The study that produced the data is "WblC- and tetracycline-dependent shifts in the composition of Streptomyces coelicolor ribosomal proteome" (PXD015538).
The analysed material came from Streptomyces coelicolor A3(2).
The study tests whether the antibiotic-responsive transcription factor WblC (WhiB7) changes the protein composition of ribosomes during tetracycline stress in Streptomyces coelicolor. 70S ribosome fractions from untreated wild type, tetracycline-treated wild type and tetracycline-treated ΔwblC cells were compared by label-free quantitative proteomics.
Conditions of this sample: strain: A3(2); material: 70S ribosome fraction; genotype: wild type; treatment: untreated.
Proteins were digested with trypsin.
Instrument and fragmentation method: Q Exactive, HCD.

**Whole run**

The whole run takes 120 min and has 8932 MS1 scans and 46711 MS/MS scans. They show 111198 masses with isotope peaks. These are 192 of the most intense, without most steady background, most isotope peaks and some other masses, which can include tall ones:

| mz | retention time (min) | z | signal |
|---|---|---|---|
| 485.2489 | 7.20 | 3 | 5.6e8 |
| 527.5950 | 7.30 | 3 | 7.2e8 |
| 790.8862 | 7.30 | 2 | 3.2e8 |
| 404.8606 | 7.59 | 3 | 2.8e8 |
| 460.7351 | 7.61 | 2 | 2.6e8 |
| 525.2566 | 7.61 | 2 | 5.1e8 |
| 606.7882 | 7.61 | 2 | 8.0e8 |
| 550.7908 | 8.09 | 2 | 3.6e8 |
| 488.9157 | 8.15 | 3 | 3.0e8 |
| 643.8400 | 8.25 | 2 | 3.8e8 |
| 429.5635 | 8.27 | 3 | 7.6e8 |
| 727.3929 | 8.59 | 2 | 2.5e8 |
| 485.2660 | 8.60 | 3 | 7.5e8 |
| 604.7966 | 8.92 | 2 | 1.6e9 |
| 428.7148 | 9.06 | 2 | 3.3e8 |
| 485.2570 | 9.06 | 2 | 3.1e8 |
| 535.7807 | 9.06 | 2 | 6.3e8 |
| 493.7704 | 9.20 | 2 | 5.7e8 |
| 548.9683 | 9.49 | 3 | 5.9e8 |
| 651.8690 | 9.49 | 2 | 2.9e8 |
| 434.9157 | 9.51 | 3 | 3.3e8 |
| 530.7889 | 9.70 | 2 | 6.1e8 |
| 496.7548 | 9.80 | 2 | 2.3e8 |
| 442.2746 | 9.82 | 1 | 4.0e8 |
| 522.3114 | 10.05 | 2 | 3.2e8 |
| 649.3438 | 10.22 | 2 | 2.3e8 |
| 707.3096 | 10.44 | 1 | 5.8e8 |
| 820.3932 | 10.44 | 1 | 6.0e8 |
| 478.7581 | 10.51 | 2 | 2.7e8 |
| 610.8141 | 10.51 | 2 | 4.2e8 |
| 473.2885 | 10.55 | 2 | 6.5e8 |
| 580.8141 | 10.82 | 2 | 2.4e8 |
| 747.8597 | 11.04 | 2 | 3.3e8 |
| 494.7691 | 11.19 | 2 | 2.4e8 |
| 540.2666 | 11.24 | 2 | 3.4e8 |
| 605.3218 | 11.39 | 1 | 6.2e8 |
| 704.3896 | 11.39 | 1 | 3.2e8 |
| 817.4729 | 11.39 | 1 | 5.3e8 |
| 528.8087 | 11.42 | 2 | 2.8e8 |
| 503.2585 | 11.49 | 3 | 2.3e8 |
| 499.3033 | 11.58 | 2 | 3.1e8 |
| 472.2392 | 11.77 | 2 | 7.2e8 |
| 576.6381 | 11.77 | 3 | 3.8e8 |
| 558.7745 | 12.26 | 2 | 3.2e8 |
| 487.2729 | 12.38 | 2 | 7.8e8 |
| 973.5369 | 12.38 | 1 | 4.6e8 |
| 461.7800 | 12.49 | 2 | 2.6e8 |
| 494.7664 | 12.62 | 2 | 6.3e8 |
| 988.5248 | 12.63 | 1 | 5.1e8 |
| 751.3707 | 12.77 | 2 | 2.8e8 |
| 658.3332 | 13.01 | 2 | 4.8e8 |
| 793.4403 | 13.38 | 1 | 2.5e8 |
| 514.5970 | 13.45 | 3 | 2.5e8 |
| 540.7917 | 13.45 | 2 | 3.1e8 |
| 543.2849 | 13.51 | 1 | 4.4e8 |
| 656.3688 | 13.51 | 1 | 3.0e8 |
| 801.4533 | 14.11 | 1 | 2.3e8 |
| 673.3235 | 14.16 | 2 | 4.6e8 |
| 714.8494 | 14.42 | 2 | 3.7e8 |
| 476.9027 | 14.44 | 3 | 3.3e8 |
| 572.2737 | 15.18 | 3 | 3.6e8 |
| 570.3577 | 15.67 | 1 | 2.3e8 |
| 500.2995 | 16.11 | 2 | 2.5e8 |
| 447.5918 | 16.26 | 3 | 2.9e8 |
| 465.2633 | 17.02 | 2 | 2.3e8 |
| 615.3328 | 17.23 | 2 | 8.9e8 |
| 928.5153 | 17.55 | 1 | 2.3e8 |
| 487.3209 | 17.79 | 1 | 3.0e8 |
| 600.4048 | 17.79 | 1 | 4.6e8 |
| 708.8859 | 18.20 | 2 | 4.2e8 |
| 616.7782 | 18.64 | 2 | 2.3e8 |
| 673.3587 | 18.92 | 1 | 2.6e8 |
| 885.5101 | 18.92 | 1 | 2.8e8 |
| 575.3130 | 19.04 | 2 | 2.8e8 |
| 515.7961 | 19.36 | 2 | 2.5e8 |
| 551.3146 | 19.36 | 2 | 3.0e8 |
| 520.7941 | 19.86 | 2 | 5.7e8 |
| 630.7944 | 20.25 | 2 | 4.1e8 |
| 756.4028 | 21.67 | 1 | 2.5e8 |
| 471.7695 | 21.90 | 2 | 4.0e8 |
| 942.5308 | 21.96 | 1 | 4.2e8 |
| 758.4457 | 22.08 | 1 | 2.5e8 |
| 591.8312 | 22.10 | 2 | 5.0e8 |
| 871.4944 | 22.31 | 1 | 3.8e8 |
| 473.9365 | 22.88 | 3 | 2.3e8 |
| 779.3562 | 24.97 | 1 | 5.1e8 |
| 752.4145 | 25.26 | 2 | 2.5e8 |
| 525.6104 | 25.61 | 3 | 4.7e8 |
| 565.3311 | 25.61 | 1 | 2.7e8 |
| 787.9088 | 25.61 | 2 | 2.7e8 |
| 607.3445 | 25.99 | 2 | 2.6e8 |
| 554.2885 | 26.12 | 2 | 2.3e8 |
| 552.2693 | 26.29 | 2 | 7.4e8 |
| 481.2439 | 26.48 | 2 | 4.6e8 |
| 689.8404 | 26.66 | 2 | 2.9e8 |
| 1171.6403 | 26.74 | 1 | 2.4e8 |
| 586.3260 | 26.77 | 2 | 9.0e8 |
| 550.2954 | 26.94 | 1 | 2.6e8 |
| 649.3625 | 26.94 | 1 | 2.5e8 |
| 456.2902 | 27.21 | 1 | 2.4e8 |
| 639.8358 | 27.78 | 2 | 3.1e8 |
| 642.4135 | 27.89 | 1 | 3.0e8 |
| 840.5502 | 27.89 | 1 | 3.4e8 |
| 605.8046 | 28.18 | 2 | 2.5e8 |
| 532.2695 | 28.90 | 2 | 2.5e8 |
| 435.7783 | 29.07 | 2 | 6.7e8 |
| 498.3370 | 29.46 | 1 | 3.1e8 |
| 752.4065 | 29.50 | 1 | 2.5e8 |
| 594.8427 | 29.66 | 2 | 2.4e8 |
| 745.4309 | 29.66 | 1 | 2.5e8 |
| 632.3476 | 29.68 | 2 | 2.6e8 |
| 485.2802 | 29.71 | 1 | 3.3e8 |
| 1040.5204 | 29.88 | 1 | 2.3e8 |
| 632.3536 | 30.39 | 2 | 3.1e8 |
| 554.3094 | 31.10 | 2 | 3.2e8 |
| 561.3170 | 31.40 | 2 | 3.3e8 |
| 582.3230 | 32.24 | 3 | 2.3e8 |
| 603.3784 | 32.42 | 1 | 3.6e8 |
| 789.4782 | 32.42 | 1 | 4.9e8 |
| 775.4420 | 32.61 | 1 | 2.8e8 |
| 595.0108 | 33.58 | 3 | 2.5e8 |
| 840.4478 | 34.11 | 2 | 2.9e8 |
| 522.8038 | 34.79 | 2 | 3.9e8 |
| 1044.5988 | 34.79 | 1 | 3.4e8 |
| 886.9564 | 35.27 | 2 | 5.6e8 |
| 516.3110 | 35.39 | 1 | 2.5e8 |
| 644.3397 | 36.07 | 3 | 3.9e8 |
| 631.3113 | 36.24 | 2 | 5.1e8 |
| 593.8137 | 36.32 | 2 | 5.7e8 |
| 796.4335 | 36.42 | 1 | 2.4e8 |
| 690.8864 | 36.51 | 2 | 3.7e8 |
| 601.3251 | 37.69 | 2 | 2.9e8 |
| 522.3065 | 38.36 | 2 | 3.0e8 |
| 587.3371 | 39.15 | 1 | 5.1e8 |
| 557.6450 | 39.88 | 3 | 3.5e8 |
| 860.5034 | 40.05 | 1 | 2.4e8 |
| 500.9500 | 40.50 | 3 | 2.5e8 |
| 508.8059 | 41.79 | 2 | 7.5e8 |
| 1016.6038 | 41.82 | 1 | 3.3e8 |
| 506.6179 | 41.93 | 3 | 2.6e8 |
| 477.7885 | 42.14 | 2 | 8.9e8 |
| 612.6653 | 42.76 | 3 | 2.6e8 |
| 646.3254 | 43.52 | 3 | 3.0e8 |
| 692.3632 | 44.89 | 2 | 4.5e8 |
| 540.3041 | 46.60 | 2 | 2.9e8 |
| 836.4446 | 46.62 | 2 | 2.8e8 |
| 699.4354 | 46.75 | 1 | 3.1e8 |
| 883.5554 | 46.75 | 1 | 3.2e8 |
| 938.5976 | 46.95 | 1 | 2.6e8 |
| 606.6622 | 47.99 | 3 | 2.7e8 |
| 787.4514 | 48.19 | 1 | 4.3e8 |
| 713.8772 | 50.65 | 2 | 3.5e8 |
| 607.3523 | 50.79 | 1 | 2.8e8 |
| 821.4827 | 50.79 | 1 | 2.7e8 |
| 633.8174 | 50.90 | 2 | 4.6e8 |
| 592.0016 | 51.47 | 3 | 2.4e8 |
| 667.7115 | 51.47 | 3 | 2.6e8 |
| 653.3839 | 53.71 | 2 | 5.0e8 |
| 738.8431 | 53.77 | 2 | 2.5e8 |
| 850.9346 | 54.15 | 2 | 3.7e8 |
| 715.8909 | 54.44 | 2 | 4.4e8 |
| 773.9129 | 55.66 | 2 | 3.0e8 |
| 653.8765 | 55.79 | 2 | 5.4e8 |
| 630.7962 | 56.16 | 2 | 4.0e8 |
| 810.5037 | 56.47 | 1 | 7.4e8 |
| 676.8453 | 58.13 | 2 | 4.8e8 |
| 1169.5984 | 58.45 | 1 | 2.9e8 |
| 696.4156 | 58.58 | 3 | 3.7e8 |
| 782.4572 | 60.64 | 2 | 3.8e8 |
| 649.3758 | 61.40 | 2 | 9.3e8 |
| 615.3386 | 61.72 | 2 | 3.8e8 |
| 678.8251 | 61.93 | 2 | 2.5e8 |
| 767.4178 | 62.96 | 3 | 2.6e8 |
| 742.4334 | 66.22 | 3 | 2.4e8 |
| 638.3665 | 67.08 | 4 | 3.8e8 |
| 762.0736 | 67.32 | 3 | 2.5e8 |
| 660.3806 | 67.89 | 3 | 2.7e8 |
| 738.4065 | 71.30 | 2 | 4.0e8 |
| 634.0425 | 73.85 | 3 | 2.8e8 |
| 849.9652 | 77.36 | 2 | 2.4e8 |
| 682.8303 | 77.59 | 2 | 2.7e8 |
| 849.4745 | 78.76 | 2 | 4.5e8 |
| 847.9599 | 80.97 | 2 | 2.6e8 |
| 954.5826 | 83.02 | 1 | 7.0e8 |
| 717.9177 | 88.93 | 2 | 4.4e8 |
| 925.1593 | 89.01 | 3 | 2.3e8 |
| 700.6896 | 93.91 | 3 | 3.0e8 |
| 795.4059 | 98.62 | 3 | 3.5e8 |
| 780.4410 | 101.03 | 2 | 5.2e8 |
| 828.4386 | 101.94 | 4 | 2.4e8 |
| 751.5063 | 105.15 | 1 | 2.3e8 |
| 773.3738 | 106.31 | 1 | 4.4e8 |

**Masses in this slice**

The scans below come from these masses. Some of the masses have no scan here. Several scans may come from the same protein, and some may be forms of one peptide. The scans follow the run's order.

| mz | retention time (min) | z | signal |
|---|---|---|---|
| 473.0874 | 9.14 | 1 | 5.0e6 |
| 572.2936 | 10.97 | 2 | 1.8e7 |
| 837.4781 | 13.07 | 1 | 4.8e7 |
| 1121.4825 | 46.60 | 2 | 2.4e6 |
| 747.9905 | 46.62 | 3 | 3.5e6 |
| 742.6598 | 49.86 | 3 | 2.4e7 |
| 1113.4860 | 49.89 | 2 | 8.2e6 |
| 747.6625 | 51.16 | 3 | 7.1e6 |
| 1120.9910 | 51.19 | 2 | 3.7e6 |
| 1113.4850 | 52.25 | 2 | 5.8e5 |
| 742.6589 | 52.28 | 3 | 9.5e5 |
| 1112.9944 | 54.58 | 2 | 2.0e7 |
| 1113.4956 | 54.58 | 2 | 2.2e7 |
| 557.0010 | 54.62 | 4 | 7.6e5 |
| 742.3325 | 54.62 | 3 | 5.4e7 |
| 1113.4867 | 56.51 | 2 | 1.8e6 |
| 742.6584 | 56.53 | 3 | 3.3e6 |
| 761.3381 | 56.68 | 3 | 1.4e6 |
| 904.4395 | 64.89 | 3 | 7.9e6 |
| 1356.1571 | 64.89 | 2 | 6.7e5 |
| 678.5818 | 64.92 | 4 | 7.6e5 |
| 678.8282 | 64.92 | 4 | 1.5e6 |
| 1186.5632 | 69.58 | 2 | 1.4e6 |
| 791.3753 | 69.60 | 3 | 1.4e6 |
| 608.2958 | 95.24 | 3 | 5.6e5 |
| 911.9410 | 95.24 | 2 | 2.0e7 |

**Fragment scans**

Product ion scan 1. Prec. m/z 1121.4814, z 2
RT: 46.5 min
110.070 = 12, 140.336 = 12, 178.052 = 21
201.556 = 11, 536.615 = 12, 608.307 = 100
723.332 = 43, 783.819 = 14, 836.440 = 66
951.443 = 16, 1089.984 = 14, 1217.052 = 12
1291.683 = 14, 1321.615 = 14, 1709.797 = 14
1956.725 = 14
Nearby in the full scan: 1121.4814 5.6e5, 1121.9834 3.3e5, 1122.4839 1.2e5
Peak identities: 110.070: imm H | 608.307: y6 | 723.332: y7 | 951.443: y9 | 1321.615: y13
ID: M[+15.9949]ENETHYAEAVIDN[+0.9840]GAFGTR
Posterior probability: 0.60

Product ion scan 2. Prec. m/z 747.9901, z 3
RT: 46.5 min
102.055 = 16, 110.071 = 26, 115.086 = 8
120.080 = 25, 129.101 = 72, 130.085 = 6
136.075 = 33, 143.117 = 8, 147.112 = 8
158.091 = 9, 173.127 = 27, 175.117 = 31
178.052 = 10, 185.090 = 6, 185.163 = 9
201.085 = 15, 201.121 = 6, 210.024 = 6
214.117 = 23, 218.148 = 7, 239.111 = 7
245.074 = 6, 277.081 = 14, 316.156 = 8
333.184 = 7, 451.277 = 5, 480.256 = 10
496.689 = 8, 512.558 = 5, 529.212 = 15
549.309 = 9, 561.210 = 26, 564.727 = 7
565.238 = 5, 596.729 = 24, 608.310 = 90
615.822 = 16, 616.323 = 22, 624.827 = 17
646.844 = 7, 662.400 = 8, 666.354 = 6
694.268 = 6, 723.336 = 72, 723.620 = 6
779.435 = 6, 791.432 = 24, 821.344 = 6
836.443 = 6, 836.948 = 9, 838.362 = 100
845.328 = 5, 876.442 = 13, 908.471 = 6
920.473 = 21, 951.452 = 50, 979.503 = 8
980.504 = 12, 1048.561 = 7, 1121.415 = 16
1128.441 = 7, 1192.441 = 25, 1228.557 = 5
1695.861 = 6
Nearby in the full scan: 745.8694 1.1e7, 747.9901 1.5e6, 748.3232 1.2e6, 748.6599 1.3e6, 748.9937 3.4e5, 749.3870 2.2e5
Peak identities: 102.055: imm E | 110.071: imm H | 120.080: imm F | 136.075: imm Y | 158.091: y1-NH3 | 175.117: y1 | 201.085: internal-AE | 239.111: internal-TH | 277.081: b2 | 316.156: y3-NH3 | 333.184: y3 | 480.256: y4 | 496.689: b8++ | 561.210: b9++ | 596.729: b10++ | 608.310: y6 | 694.268: b6-CH4SO | 723.336: y7 | 821.344: y8-NH3 | 838.362: y8 | 951.452: y9 | 1121.415: b9 | 1192.441: b10
ID: M[+15.9949]ENETHYAEAVIDN[+0.9840]GAFGTR
Posterior probability: 0.99

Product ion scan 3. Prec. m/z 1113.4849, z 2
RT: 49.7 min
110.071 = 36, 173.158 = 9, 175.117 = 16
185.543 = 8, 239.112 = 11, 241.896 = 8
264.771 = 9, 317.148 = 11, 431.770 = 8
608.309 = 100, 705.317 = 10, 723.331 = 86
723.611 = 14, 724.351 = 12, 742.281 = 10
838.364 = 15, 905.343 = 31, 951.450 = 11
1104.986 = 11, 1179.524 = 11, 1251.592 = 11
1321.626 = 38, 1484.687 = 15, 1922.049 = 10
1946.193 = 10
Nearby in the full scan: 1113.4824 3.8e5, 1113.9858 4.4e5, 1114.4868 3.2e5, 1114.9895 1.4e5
Against scan 2, this peptide measures about 15.99 Da lighter. Recurring here: that scan's y1, y6, y7, y8 and y9.
Peak identities: 110.071: imm H | 175.117: y1 | 239.112: internal-TH | 608.309: y6 | 705.317: y7-H2O | 723.331: y7 | 742.281: b6 | 838.364: y8 | 905.343: b7 | 951.450: y9 | 1104.986: precursor-NH3++ | 1321.626: y13 | 1484.687: y14
ID: MENETHYAEAVIDN[+0.9840]GAFGTR
Posterior probability: 0.90

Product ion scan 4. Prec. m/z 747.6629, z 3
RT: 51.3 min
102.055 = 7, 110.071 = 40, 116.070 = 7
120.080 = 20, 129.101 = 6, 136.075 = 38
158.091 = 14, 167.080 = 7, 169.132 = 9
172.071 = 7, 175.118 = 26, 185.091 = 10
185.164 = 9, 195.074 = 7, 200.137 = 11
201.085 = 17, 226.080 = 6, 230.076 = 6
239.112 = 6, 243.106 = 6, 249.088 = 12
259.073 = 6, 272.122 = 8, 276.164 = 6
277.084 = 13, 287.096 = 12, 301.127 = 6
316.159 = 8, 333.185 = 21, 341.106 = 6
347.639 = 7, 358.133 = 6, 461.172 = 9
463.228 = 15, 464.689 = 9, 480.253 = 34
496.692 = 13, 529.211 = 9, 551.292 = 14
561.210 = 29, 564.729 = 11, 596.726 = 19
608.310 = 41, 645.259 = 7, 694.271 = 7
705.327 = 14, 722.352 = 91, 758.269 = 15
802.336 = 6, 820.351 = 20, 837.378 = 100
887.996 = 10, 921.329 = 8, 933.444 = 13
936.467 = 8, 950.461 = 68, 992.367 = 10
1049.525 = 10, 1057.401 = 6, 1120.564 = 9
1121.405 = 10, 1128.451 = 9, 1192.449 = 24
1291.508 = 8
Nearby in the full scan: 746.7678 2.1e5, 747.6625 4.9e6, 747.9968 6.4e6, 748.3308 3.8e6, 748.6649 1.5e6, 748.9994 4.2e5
Against scan 2, the neutral mass is about 0.98 Da lighter. The peaks in common include that scan's b9, b9++, b10, b10++, y1, y3, y4 and y6. Shifted by that mass: that scan's y7 to 722.352, y8 to 837.378, y9 to 950.461.
Peak identities: 102.055: imm E | 110.071: imm H | 120.080: imm F | 136.075: imm Y | 158.091: y1-NH3 | 172.071: internal-NG | 175.118: y1 | 201.085: internal-AE | 230.076: internal-DN | 239.112: internal-TH | 243.106: internal-NGA | 249.088: a2 | 259.073: b2-H2O | 272.122: internal-AEA | 276.164: y2 | 277.084: b2 | 287.096: internal-DNG | 301.127: internal-HY | 316.159: y3-NH3 | 333.185: y3 | 358.133: internal-DNGA | 461.172: b7++ | 463.228: y4-NH3 | 480.253: y4 | 496.692: b8++ | 551.292: y5 | 561.210: b9++ | 596.726: b10++ | 608.310: y6 | 694.271: b6-CH4SO | 705.327: y7-NH3 | 722.352: y7 | 758.269: b6 | 820.351: y8-NH3 | 837.378: y8 | 921.329: b7 | 933.444: y9-NH3 | 950.461: y9 | 992.367: b8 | 1049.525: y10 | 1120.564: y11 | 1121.405: b9 | 1128.451: b10-CH4SO | 1192.449: b10 | 1291.508: b11
ID: M[+15.9949]ENETHYAEAVIDNGAFGTR
Posterior probability: 0.99

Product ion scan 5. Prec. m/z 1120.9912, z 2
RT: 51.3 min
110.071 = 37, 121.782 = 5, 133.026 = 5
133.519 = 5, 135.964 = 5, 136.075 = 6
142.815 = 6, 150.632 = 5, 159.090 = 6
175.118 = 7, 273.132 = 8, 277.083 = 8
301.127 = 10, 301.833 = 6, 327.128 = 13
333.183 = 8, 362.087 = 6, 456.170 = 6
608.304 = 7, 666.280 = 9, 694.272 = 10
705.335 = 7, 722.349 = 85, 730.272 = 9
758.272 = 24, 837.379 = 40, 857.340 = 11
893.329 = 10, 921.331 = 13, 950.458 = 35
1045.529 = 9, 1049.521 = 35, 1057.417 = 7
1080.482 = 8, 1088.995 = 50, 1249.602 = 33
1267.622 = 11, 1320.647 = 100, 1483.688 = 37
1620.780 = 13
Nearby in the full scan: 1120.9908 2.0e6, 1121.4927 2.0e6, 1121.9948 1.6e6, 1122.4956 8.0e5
The same neutral mass as scan 4, in a different charge state and at about the same time. Shared peaks include that scan's b7, y1, y3, y6, y7, y8, y9 and y10.
Peak identities: 110.071: imm H | 136.075: imm Y | 175.118: y1 | 273.132: internal-HY-CO | 277.083: b2 | 301.127: internal-HY | 327.128: b3-CH4SO | 333.183: y3 | 456.170: b4-CH4SO | 608.304: y6 | 694.272: b6-CH4SO | 705.335: y7-NH3 | 722.349: y7 | 730.272: a6 | 758.272: b6 | 837.379: y8 | 921.331: b7 | 950.458: y9 | 1049.521: y10 | 1057.417: b9-CH4SO | 1249.602: y12 | 1320.647: y13 | 1483.688: y14 | 1620.780: y15
ID: M[+15.9949]ENETHYAEAVIDNGAFGTR
Posterior probability: 0.99

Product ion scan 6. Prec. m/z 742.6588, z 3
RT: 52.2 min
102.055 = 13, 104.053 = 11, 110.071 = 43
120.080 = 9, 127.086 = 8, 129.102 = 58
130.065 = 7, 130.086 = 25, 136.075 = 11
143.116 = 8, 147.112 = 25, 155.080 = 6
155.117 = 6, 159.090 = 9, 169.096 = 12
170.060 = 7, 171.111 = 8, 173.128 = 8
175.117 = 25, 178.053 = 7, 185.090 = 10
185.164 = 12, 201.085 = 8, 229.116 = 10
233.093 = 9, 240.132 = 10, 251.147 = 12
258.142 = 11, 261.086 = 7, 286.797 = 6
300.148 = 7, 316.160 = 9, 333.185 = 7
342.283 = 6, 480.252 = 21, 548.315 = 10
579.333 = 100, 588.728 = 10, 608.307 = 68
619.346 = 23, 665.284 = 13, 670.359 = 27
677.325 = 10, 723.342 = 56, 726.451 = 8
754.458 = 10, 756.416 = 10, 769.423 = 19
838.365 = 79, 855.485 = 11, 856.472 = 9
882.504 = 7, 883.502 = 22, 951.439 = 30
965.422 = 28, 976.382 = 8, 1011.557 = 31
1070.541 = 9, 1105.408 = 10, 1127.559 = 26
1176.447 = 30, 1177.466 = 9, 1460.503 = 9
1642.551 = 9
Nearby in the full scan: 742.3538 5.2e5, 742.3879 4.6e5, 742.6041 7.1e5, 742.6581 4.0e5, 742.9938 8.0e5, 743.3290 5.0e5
Same neutral mass as scan 3, in a different charge state, but 2 min later. Shared peaks include that scan's y1, y6, y7, y8 and y9.
Peak identities: 102.055: imm E | 104.053: imm M | 110.071: imm H | 120.080: imm F | 136.075: imm Y | 175.117: y1 | 233.093: a2 | 261.086: b2 | 316.160: y3-NH3 | 333.185: y3 | 480.252: y4 | 588.728: b10++ | 608.307: y6 | 723.342: y7 | 838.365: y8 | 951.439: y9 | 976.382: b8 | 1105.408: b9 | 1176.447: b10
ID: MENETHYAEAVIDN[+0.9840]GAFGTR
Posterior probability: 0.99

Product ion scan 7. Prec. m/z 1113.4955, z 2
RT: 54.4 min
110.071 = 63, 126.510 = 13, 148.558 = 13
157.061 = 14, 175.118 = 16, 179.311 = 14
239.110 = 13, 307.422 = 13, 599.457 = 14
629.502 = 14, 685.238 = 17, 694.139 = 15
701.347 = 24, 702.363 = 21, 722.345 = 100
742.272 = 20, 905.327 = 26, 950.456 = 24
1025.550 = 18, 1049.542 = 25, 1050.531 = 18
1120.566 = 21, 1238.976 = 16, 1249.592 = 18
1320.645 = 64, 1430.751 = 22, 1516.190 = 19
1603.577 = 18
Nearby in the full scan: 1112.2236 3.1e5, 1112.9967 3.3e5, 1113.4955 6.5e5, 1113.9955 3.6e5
Peak identities: 110.071: imm H | 175.118: y1 | 239.110: internal-TH | 722.345: y7 | 742.272: b6 | 905.327: b7 | 950.456: y9 | 1049.542: y10 | 1120.566: y11 | 1249.592: y12 | 1320.645: y13
ID: MENETHYAEAVIDNGAFGTR selected as M+1
Posterior probability: 0.90

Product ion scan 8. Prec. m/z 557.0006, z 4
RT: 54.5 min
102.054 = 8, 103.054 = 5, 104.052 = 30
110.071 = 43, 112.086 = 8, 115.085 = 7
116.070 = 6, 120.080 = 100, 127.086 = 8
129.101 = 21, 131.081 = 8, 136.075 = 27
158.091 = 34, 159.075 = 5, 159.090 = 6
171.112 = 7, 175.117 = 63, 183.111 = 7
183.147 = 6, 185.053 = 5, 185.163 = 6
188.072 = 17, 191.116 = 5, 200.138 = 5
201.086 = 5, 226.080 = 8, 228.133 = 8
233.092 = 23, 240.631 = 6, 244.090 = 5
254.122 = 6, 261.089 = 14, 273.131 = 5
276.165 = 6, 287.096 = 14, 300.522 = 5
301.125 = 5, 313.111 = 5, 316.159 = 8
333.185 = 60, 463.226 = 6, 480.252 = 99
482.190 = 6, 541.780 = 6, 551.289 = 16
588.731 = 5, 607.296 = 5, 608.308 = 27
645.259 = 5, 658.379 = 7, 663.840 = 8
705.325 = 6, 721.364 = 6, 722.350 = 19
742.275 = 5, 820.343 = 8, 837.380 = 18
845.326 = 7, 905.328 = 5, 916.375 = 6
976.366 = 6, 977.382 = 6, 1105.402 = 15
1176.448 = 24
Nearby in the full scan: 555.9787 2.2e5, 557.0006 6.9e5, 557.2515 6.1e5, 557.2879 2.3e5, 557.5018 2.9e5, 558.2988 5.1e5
Relative to scan 6, this peptide measures about 0.98 Da lighter. Recurring here: scan 6's b8, b9, b10, b10++, y1, y3, y4 and y6. Moved by the same mass: scan 6's y7 to 722.350, y8 to 837.380.
Peak identities: 102.054: imm E | 104.052: imm M | 110.071: imm H | 112.086: imm R-NH3 | 120.080: imm F | 131.081: internal-GT-CO | 136.075: imm Y | 158.091: y1-NH3 | 159.075: internal-GT | 171.112: internal-AV | 175.117: y1 | 201.086: internal-AE | 226.080: internal-EN-H2O | 233.092: a2 | 240.631: y4++ | 244.090: internal-EN | 261.089: b2 | 273.131: internal-HY-CO | 276.165: y2 | 287.096: internal-DNG | 301.125: internal-HY | 316.159: y3-NH3 | 333.185: y3 | 463.226: y4-NH3 | 480.252: y4 | 551.289: y5 | 588.731: b10++ | 608.308: y6 | 705.325: y7-NH3 | 722.350: y7 | 742.275: b6 | 820.343: y8-NH3 | 837.380: y8 | 905.328: b7 | 976.366: b8 | 1105.402: b9 | 1176.448: b10
ID: MENETHYAEAVIDNGAFGTR
Posterior probability: 0.99

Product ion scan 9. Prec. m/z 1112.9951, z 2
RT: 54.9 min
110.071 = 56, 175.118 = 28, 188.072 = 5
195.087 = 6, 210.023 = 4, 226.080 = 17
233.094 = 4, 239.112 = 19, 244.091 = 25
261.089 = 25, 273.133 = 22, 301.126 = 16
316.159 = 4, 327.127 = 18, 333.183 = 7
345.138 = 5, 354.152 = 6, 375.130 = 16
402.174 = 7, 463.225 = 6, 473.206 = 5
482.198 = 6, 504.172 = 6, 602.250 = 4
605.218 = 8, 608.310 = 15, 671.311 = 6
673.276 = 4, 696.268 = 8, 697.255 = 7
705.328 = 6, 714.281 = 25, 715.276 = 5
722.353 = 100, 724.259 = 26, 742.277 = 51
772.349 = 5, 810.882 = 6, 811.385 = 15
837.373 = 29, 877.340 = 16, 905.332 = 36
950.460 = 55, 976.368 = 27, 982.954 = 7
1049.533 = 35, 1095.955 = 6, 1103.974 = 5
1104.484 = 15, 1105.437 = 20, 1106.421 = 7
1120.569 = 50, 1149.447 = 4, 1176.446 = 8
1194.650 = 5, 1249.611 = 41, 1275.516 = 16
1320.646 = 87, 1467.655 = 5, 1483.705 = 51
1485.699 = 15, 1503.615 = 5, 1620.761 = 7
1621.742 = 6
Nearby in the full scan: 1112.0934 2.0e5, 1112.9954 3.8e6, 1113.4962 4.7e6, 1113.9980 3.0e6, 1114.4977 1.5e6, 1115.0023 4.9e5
The same neutral mass as scan 8, at another charge and at about the same time. The peaks in common include scan 8's b7, b8, b10, y1, y3, y6, y7 and y8.
Peak identities: 110.071: imm H | 175.118: y1 | 226.080: internal-EN-H2O | 233.094: a2 | 239.112: internal-TH | 244.091: internal-EN | 261.089: b2 | 273.133: internal-HY-CO | 301.126: internal-HY | 316.159: y3-NH3 | 327.127: internal-NET-H2O | 333.183: y3 | 345.138: internal-NET | 375.130: b3 | 402.174: internal-THY | 463.225: y4-NH3 | 482.198: internal-NETH | 504.172: b4 | 605.218: b5 | 608.310: y6 | 705.328: y7-NH3 | 714.281: a6 | 722.353: y7 | 724.259: b6-H2O | 742.277: b6 | 810.882: y15++ | 837.373: y8 | 877.340: a7 | 905.332: b7 | 950.460: y9 | 976.368: b8 | 982.954: y18++ | 1049.533: y10 | 1103.974: precursor-H2O++ | 1104.484: precursor-NH3++ | 1105.437: b9 | 1120.569: y11 | 1176.446: b10 | 1249.611: y12 | 1275.516: b11 | 1320.646: y13 | 1483.705: y14 | 1503.615: b13 | 1620.761: y15
ID: MENETHYAEAVIDNGAFGTR
Posterior probability: 0.99

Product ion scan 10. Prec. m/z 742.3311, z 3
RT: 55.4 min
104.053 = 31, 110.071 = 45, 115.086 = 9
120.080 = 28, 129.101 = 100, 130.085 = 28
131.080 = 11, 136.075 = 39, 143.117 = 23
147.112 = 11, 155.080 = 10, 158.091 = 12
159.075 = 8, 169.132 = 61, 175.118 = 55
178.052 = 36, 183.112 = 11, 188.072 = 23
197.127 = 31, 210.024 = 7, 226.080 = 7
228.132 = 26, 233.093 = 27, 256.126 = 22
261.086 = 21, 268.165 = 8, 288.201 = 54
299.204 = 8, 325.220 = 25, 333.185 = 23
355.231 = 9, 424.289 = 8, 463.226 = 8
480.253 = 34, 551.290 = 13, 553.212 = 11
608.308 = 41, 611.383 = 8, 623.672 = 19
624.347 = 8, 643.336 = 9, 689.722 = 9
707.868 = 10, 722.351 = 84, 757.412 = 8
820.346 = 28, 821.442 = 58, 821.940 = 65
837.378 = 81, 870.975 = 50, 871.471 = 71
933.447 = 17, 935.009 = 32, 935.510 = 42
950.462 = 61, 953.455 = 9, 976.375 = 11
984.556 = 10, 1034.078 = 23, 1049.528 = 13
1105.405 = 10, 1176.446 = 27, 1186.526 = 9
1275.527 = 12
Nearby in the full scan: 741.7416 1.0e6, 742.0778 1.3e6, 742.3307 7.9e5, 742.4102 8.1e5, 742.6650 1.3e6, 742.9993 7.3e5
Same neutral mass as scan 8, at another charge. Recurring here: scan 8's b10, y1, y3, y4, y5, y6, y7 and y8.
Peak identities: 104.053: imm M | 110.071: imm H | 120.080: imm F | 131.080: internal-GT-CO | 136.075: imm Y | 158.091: y1-NH3 | 159.075: internal-GT | 175.118: y1 | 233.093: a2 | 261.086: b2 | 333.185: y3 | 463.226: y4-NH3 | 480.253: y4 | 551.290: y5 | 553.212: b9++ | 608.308: y6 | 722.351: y7 | 820.346: y8-NH3 | 837.378: y8 | 950.462: y9 | 976.375: b8 | 1049.528: y10 | 1105.405: b9 | 1176.446: b10 | 1275.527: b11
ID: MENETHYAEAVIDNGAFGTR
Posterior probability: 0.99

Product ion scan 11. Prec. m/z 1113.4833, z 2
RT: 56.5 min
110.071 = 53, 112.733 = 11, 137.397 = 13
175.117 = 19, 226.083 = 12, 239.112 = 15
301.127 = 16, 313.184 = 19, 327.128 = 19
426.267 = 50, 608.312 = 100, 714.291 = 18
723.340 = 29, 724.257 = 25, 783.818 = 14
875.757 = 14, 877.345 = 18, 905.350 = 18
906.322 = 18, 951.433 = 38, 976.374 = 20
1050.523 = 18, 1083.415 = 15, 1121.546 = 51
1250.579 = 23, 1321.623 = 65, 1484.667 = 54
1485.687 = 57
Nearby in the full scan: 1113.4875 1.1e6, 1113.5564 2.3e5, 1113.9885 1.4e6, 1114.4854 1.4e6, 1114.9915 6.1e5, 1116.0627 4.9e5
The same neutral mass as scan 6, at another charge, but 4 min later. Shared peaks include scan 6's b8, y1, y6, y7 and y9.
Peak identities: 110.071: imm H | 175.117: y1 | 239.112: internal-TH | 301.127: internal-HY | 608.312: y6 | 723.340: y7 | 724.257: b6-H2O | 877.345: a7 | 905.350: b7 | 951.433: y9 | 976.374: b8 | 1050.523: y10 | 1121.546: y11 | 1250.579: y12 | 1321.623: y13 | 1484.667: y14
ID: MENETHYAEAVIDN[+0.9840]GAFGTR
Posterior probability: 0.90

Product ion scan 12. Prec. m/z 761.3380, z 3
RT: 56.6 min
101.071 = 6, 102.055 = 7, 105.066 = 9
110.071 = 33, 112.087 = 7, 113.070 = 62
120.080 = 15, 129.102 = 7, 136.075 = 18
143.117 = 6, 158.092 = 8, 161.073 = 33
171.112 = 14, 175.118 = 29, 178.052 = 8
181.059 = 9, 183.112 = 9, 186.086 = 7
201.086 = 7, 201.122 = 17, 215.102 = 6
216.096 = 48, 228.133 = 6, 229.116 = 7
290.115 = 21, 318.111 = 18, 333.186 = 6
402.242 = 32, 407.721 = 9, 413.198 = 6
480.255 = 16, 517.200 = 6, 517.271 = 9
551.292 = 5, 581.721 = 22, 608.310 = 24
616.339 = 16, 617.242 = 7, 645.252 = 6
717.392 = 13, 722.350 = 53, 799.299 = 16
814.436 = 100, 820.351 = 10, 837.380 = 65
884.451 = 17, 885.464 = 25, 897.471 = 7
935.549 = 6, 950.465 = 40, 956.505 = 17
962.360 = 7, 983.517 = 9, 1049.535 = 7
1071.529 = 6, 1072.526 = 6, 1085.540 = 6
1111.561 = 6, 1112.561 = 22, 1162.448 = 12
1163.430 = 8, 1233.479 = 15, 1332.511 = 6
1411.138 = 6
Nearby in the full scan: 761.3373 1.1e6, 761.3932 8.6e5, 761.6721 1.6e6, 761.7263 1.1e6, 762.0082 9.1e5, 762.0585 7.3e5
Relative to scan 9, the neutral mass is about 57.02 Da heavier. The peaks in common include that scan's y1, y3, y6, y7, y8, y9 and y10. Moved by the same mass: that scan's b2 to 318.111, b6 to 799.299, b7 to 962.360, b9 to 1162.448, b10 to 1233.479.
Peak identities: 102.055: imm E | 110.071: imm H | 112.087: imm R-NH3 | 120.080: imm F | 136.075: imm Y | 143.117: internal-AV-CO | 158.092: y1-NH3 | 161.073: a1 | 171.112: internal-AV | 175.118: y1 | 201.086: internal-AE | 201.122: internal-ID-CO | 229.116: internal-ID | 290.115: a2 | 318.111: b2 | 333.186: y3 | 480.255: y4 | 517.200: b8++ | 551.292: y5 | 581.721: b9++ | 608.310: y6 | 617.242: b10++ | 722.350: y7 | 799.299: b6 | 820.351: y8-NH3 | 837.380: y8 | 950.465: y9 | 962.360: b7 | 1049.535: y10 | 1162.448: b9 | 1233.479: b10
ID: [+57.0215]-MENETHYAEAVIDNGAFGTR
Posterior probability: 0.50
Other possibilities: M[+57.0215]ENETHYAEAVIDNGAFGTR [0.10]; ME[+57.0215]NETHYAEAVIDNGAFGTR [0.10]

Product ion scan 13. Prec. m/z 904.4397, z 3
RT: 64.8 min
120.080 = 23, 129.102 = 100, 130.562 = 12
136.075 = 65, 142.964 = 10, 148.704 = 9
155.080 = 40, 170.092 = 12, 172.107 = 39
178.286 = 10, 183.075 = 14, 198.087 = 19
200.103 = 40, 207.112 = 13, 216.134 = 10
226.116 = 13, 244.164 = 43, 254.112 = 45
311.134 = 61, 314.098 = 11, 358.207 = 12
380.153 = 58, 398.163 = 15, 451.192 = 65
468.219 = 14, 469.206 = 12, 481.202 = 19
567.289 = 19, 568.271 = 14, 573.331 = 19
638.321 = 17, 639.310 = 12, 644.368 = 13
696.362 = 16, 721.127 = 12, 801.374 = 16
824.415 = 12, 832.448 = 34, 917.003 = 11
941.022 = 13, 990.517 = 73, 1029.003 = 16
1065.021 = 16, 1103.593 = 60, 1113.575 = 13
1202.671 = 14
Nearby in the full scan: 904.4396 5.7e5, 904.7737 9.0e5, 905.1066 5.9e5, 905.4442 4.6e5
Peak identities: 129.102: y1-H2O | 136.075: imm Y | 172.107: a2 | 183.075: b2-NH3 | 200.103: b2 | 216.134: internal-SK | 244.164: y2 | 254.112: b3-NH3 | 311.134: b4-NH3 | 358.207: y3 | 398.163: b5-NH3 | 468.219: b6-H2O | 469.206: b6-NH3 | 567.289: b7-H2O | 568.271: b7-NH3 | 573.331: y5 | 638.321: b8-H2O | 639.310: b8-NH3 | 644.368: y6 | 801.374: b9-H2O | 832.448: y8 | 990.517: y10 | 1103.593: y11 | 1202.671: y12
ID: QAAGSAVAYLDDDTMVLSATSASKNPK
Posterior probability: 0.90

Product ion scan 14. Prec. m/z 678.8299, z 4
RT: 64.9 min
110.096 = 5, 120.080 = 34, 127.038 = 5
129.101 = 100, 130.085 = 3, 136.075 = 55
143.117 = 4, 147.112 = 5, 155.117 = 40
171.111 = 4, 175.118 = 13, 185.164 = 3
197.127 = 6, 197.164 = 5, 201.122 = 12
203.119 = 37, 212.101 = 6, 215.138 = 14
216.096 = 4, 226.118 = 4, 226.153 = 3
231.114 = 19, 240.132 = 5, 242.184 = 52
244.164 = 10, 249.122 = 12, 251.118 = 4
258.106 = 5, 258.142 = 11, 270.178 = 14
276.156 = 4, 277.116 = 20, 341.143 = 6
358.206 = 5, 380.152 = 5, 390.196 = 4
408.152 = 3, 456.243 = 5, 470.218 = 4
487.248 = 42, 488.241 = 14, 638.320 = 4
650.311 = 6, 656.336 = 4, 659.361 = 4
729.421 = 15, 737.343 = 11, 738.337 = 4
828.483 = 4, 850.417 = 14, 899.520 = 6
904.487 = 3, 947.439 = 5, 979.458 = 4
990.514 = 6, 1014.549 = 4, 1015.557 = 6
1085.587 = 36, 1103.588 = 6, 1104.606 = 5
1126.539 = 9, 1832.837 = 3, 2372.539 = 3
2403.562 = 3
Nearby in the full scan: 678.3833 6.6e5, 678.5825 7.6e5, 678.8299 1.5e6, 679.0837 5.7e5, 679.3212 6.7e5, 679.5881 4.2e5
Peak identities: 129.101: y1-H2O | 130.085: y1-NH3 | 136.075: imm Y | 147.112: y1 | 216.096: internal-AGS | 226.153: y2-H2O | 240.132: internal-SAV-H2O | 244.164: y2 | 258.142: internal-SAV | 358.206: y3 | 487.248: y10-NH3++ | 638.320: b8-H2O | 656.336: b8 | 990.514: y10 | 1085.587: y11-H2O
ID: QAAGSAVAYLDDDTMVLSATSASKNPK selected as M+1
Posterior probability: 0.60

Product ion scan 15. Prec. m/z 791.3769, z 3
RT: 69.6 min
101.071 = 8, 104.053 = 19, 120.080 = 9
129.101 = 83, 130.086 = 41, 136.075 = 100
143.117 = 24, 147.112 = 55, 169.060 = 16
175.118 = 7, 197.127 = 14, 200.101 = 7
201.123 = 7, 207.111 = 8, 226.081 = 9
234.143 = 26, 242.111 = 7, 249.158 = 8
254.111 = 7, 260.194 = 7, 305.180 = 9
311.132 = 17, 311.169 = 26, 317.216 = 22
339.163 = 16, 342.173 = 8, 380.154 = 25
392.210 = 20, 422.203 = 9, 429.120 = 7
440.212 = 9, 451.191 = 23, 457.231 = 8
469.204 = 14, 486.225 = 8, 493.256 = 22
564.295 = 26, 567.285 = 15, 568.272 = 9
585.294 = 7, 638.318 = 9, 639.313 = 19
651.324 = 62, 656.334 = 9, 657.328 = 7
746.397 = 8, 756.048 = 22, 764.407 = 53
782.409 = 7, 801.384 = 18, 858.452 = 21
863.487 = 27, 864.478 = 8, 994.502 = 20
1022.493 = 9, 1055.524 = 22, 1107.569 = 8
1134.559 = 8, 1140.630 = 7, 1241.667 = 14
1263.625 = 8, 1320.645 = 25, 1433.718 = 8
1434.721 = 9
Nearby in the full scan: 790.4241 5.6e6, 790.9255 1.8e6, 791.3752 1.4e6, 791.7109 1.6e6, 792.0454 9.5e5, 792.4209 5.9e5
Relative to scan 13, the neutral mass is about 339.19 Da lighter. The peaks in common include scan 13's b2. Moved by the same mass: scan 13's y5 to 234.143 (y2 here), y6 to 305.180 (y3 here), y8 to 493.256 (y5 here), y10 to 651.324 (y7 here), y11 to 764.407 (y8 here).
Peak identities: 101.071: a1 | 104.053: imm M | 129.101: y1-H2O | 130.086: y1-NH3 | 136.075: imm Y | 147.112: y1 | 200.101: b2 | 201.123: internal-LS | 234.143: y2 | 254.111: b3-NH3 | 305.180: y3 | 311.132: b4-NH3 | 392.210: y4 | 469.204: b6-NH3 | 486.225: b6 | 493.256: y5 | 564.295: y6 | 567.285: b7-H2O | 568.272: b7-NH3 | 585.294: b7 | 638.318: b8-H2O | 639.313: b8-NH3 | 651.324: y7 | 656.334: b8 | 746.397: y8-H2O | 764.407: y8 | 801.384: b9-H2O | 863.487: y9 | 994.502: y10
ID: QAAGSAVAYLDDDTMVLSATSASK
Posterior probability: 0.99

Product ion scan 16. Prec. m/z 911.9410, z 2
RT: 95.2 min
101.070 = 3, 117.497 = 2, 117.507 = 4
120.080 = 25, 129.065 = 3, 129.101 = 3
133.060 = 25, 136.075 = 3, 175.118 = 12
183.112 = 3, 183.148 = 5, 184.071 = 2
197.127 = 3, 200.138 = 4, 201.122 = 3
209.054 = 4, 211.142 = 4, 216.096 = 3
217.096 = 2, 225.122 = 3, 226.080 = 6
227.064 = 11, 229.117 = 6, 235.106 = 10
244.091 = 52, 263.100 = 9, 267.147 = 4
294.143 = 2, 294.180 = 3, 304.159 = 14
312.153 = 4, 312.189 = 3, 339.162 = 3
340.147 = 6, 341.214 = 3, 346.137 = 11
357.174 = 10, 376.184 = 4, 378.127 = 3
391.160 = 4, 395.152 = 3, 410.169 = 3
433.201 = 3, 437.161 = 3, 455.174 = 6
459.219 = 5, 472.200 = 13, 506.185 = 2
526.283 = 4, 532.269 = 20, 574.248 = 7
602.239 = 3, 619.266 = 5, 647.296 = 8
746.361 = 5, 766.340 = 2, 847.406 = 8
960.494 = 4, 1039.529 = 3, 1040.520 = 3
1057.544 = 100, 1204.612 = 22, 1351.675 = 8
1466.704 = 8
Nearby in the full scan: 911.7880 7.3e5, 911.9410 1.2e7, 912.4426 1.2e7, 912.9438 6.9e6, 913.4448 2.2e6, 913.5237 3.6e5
Peak identities: 101.070: imm Q | 120.080: imm F | 175.118: y1 | 183.112: internal-TV-H2O | 183.148: internal-PL-CO | 201.122: internal-TV | 211.142: internal-PL | 216.096: a2 | 226.080: b2-H2O | 227.064: b2-NH3 | 229.117: internal-LD | 235.106: internal-DF-CO | 244.091: b2 | 263.100: internal-DF | 294.180: internal-PLT-H2O | 304.159: y2 | 312.189: internal-PLT | 339.162: b3-H2O | 340.147: b3-NH3 | 357.174: b3 | 376.184: internal-LDF | 410.169: internal-DFF | 433.201: y3 | 455.174: b4-NH3 | 472.200: b4 | 526.283: internal-PLTVD | 532.269: y4 | 602.239: b5-NH3 | 619.266: b5 | 647.296: y5 | 746.361: y6 | 766.340: b6 | 847.406: y7 | 960.494: y8 | 1039.529: y9-H2O | 1040.520: y9-NH3 | 1057.544: y9 | 1204.612: y10 | 1351.675: y11 | 1466.704: y12
ID: DQLDFFPLTVDVEER
Posterior probability: 0.99

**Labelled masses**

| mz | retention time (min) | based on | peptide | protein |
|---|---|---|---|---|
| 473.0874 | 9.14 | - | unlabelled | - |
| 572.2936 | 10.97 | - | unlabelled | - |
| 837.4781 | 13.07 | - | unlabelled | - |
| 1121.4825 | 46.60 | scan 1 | M[+15.9949]ENETHYAEAVIDN[+0.9840]GAFGTR (uncertain) | pnp, if the peptide is right |
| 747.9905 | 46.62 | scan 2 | M[+15.9949]ENETHYAEAVIDN[+0.9840]GAFGTR | pnp |
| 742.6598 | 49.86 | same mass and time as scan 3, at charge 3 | MENETHYAEAVIDN[+0.9840]GAFGTR | pnp |
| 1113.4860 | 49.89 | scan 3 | MENETHYAEAVIDN[+0.9840]GAFGTR | pnp |
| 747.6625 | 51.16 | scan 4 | M[+15.9949]ENETHYAEAVIDNGAFGTR | pnp |
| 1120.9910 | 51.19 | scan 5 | M[+15.9949]ENETHYAEAVIDNGAFGTR | pnp |
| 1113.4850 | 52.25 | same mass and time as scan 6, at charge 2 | MENETHYAEAVIDN[+0.9840]GAFGTR | pnp |
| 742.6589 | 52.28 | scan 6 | MENETHYAEAVIDN[+0.9840]GAFGTR | pnp |
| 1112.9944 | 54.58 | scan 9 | MENETHYAEAVIDNGAFGTR | pnp |
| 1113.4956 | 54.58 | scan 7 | MENETHYAEAVIDNGAFGTR selected as M+1 | pnp |
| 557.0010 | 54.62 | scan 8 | MENETHYAEAVIDNGAFGTR | pnp |
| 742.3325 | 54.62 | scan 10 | MENETHYAEAVIDNGAFGTR | pnp |
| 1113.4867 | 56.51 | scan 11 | MENETHYAEAVIDN[+0.9840]GAFGTR | pnp |
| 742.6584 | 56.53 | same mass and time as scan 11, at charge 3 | MENETHYAEAVIDN[+0.9840]GAFGTR | pnp |
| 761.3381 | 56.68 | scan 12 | [+57.0215]-MENETHYAEAVIDNGAFGTR (uncertain) | pnp, if the peptide is right |
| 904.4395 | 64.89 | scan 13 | QAAGSAVAYLDDDTMVLSATSASKNPK | pnp |
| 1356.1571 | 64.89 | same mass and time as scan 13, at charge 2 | QAAGSAVAYLDDDTMVLSATSASKNPK | pnp |
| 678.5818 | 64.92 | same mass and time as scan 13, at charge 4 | QAAGSAVAYLDDDTMVLSATSASKNPK | pnp |
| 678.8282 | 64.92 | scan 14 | QAAGSAVAYLDDDTMVLSATSASKNPK selected as M+1 (uncertain) | pnp, if the peptide is right |
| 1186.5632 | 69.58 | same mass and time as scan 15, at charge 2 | QAAGSAVAYLDDDTMVLSATSASK | pnp |
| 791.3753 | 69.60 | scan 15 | QAAGSAVAYLDDDTMVLSATSASK | pnp |
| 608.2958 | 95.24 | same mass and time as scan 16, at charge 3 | DQLDFFPLTVDVEER | pnp |
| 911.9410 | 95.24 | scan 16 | DQLDFFPLTVDVEER | pnp |

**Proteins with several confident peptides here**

- Scans 2, 3, 4, 5, 6, 7, 8, 9, 10, 11, 13, 15 and 16: 4 peptides of Polyribonucleotide nucleotidyltransferase (pnp, Q8CJQ6). These scans cover residues 1-20 and 32-73 of its 739 residues. Scans 1, 12 and 14 may belong here too.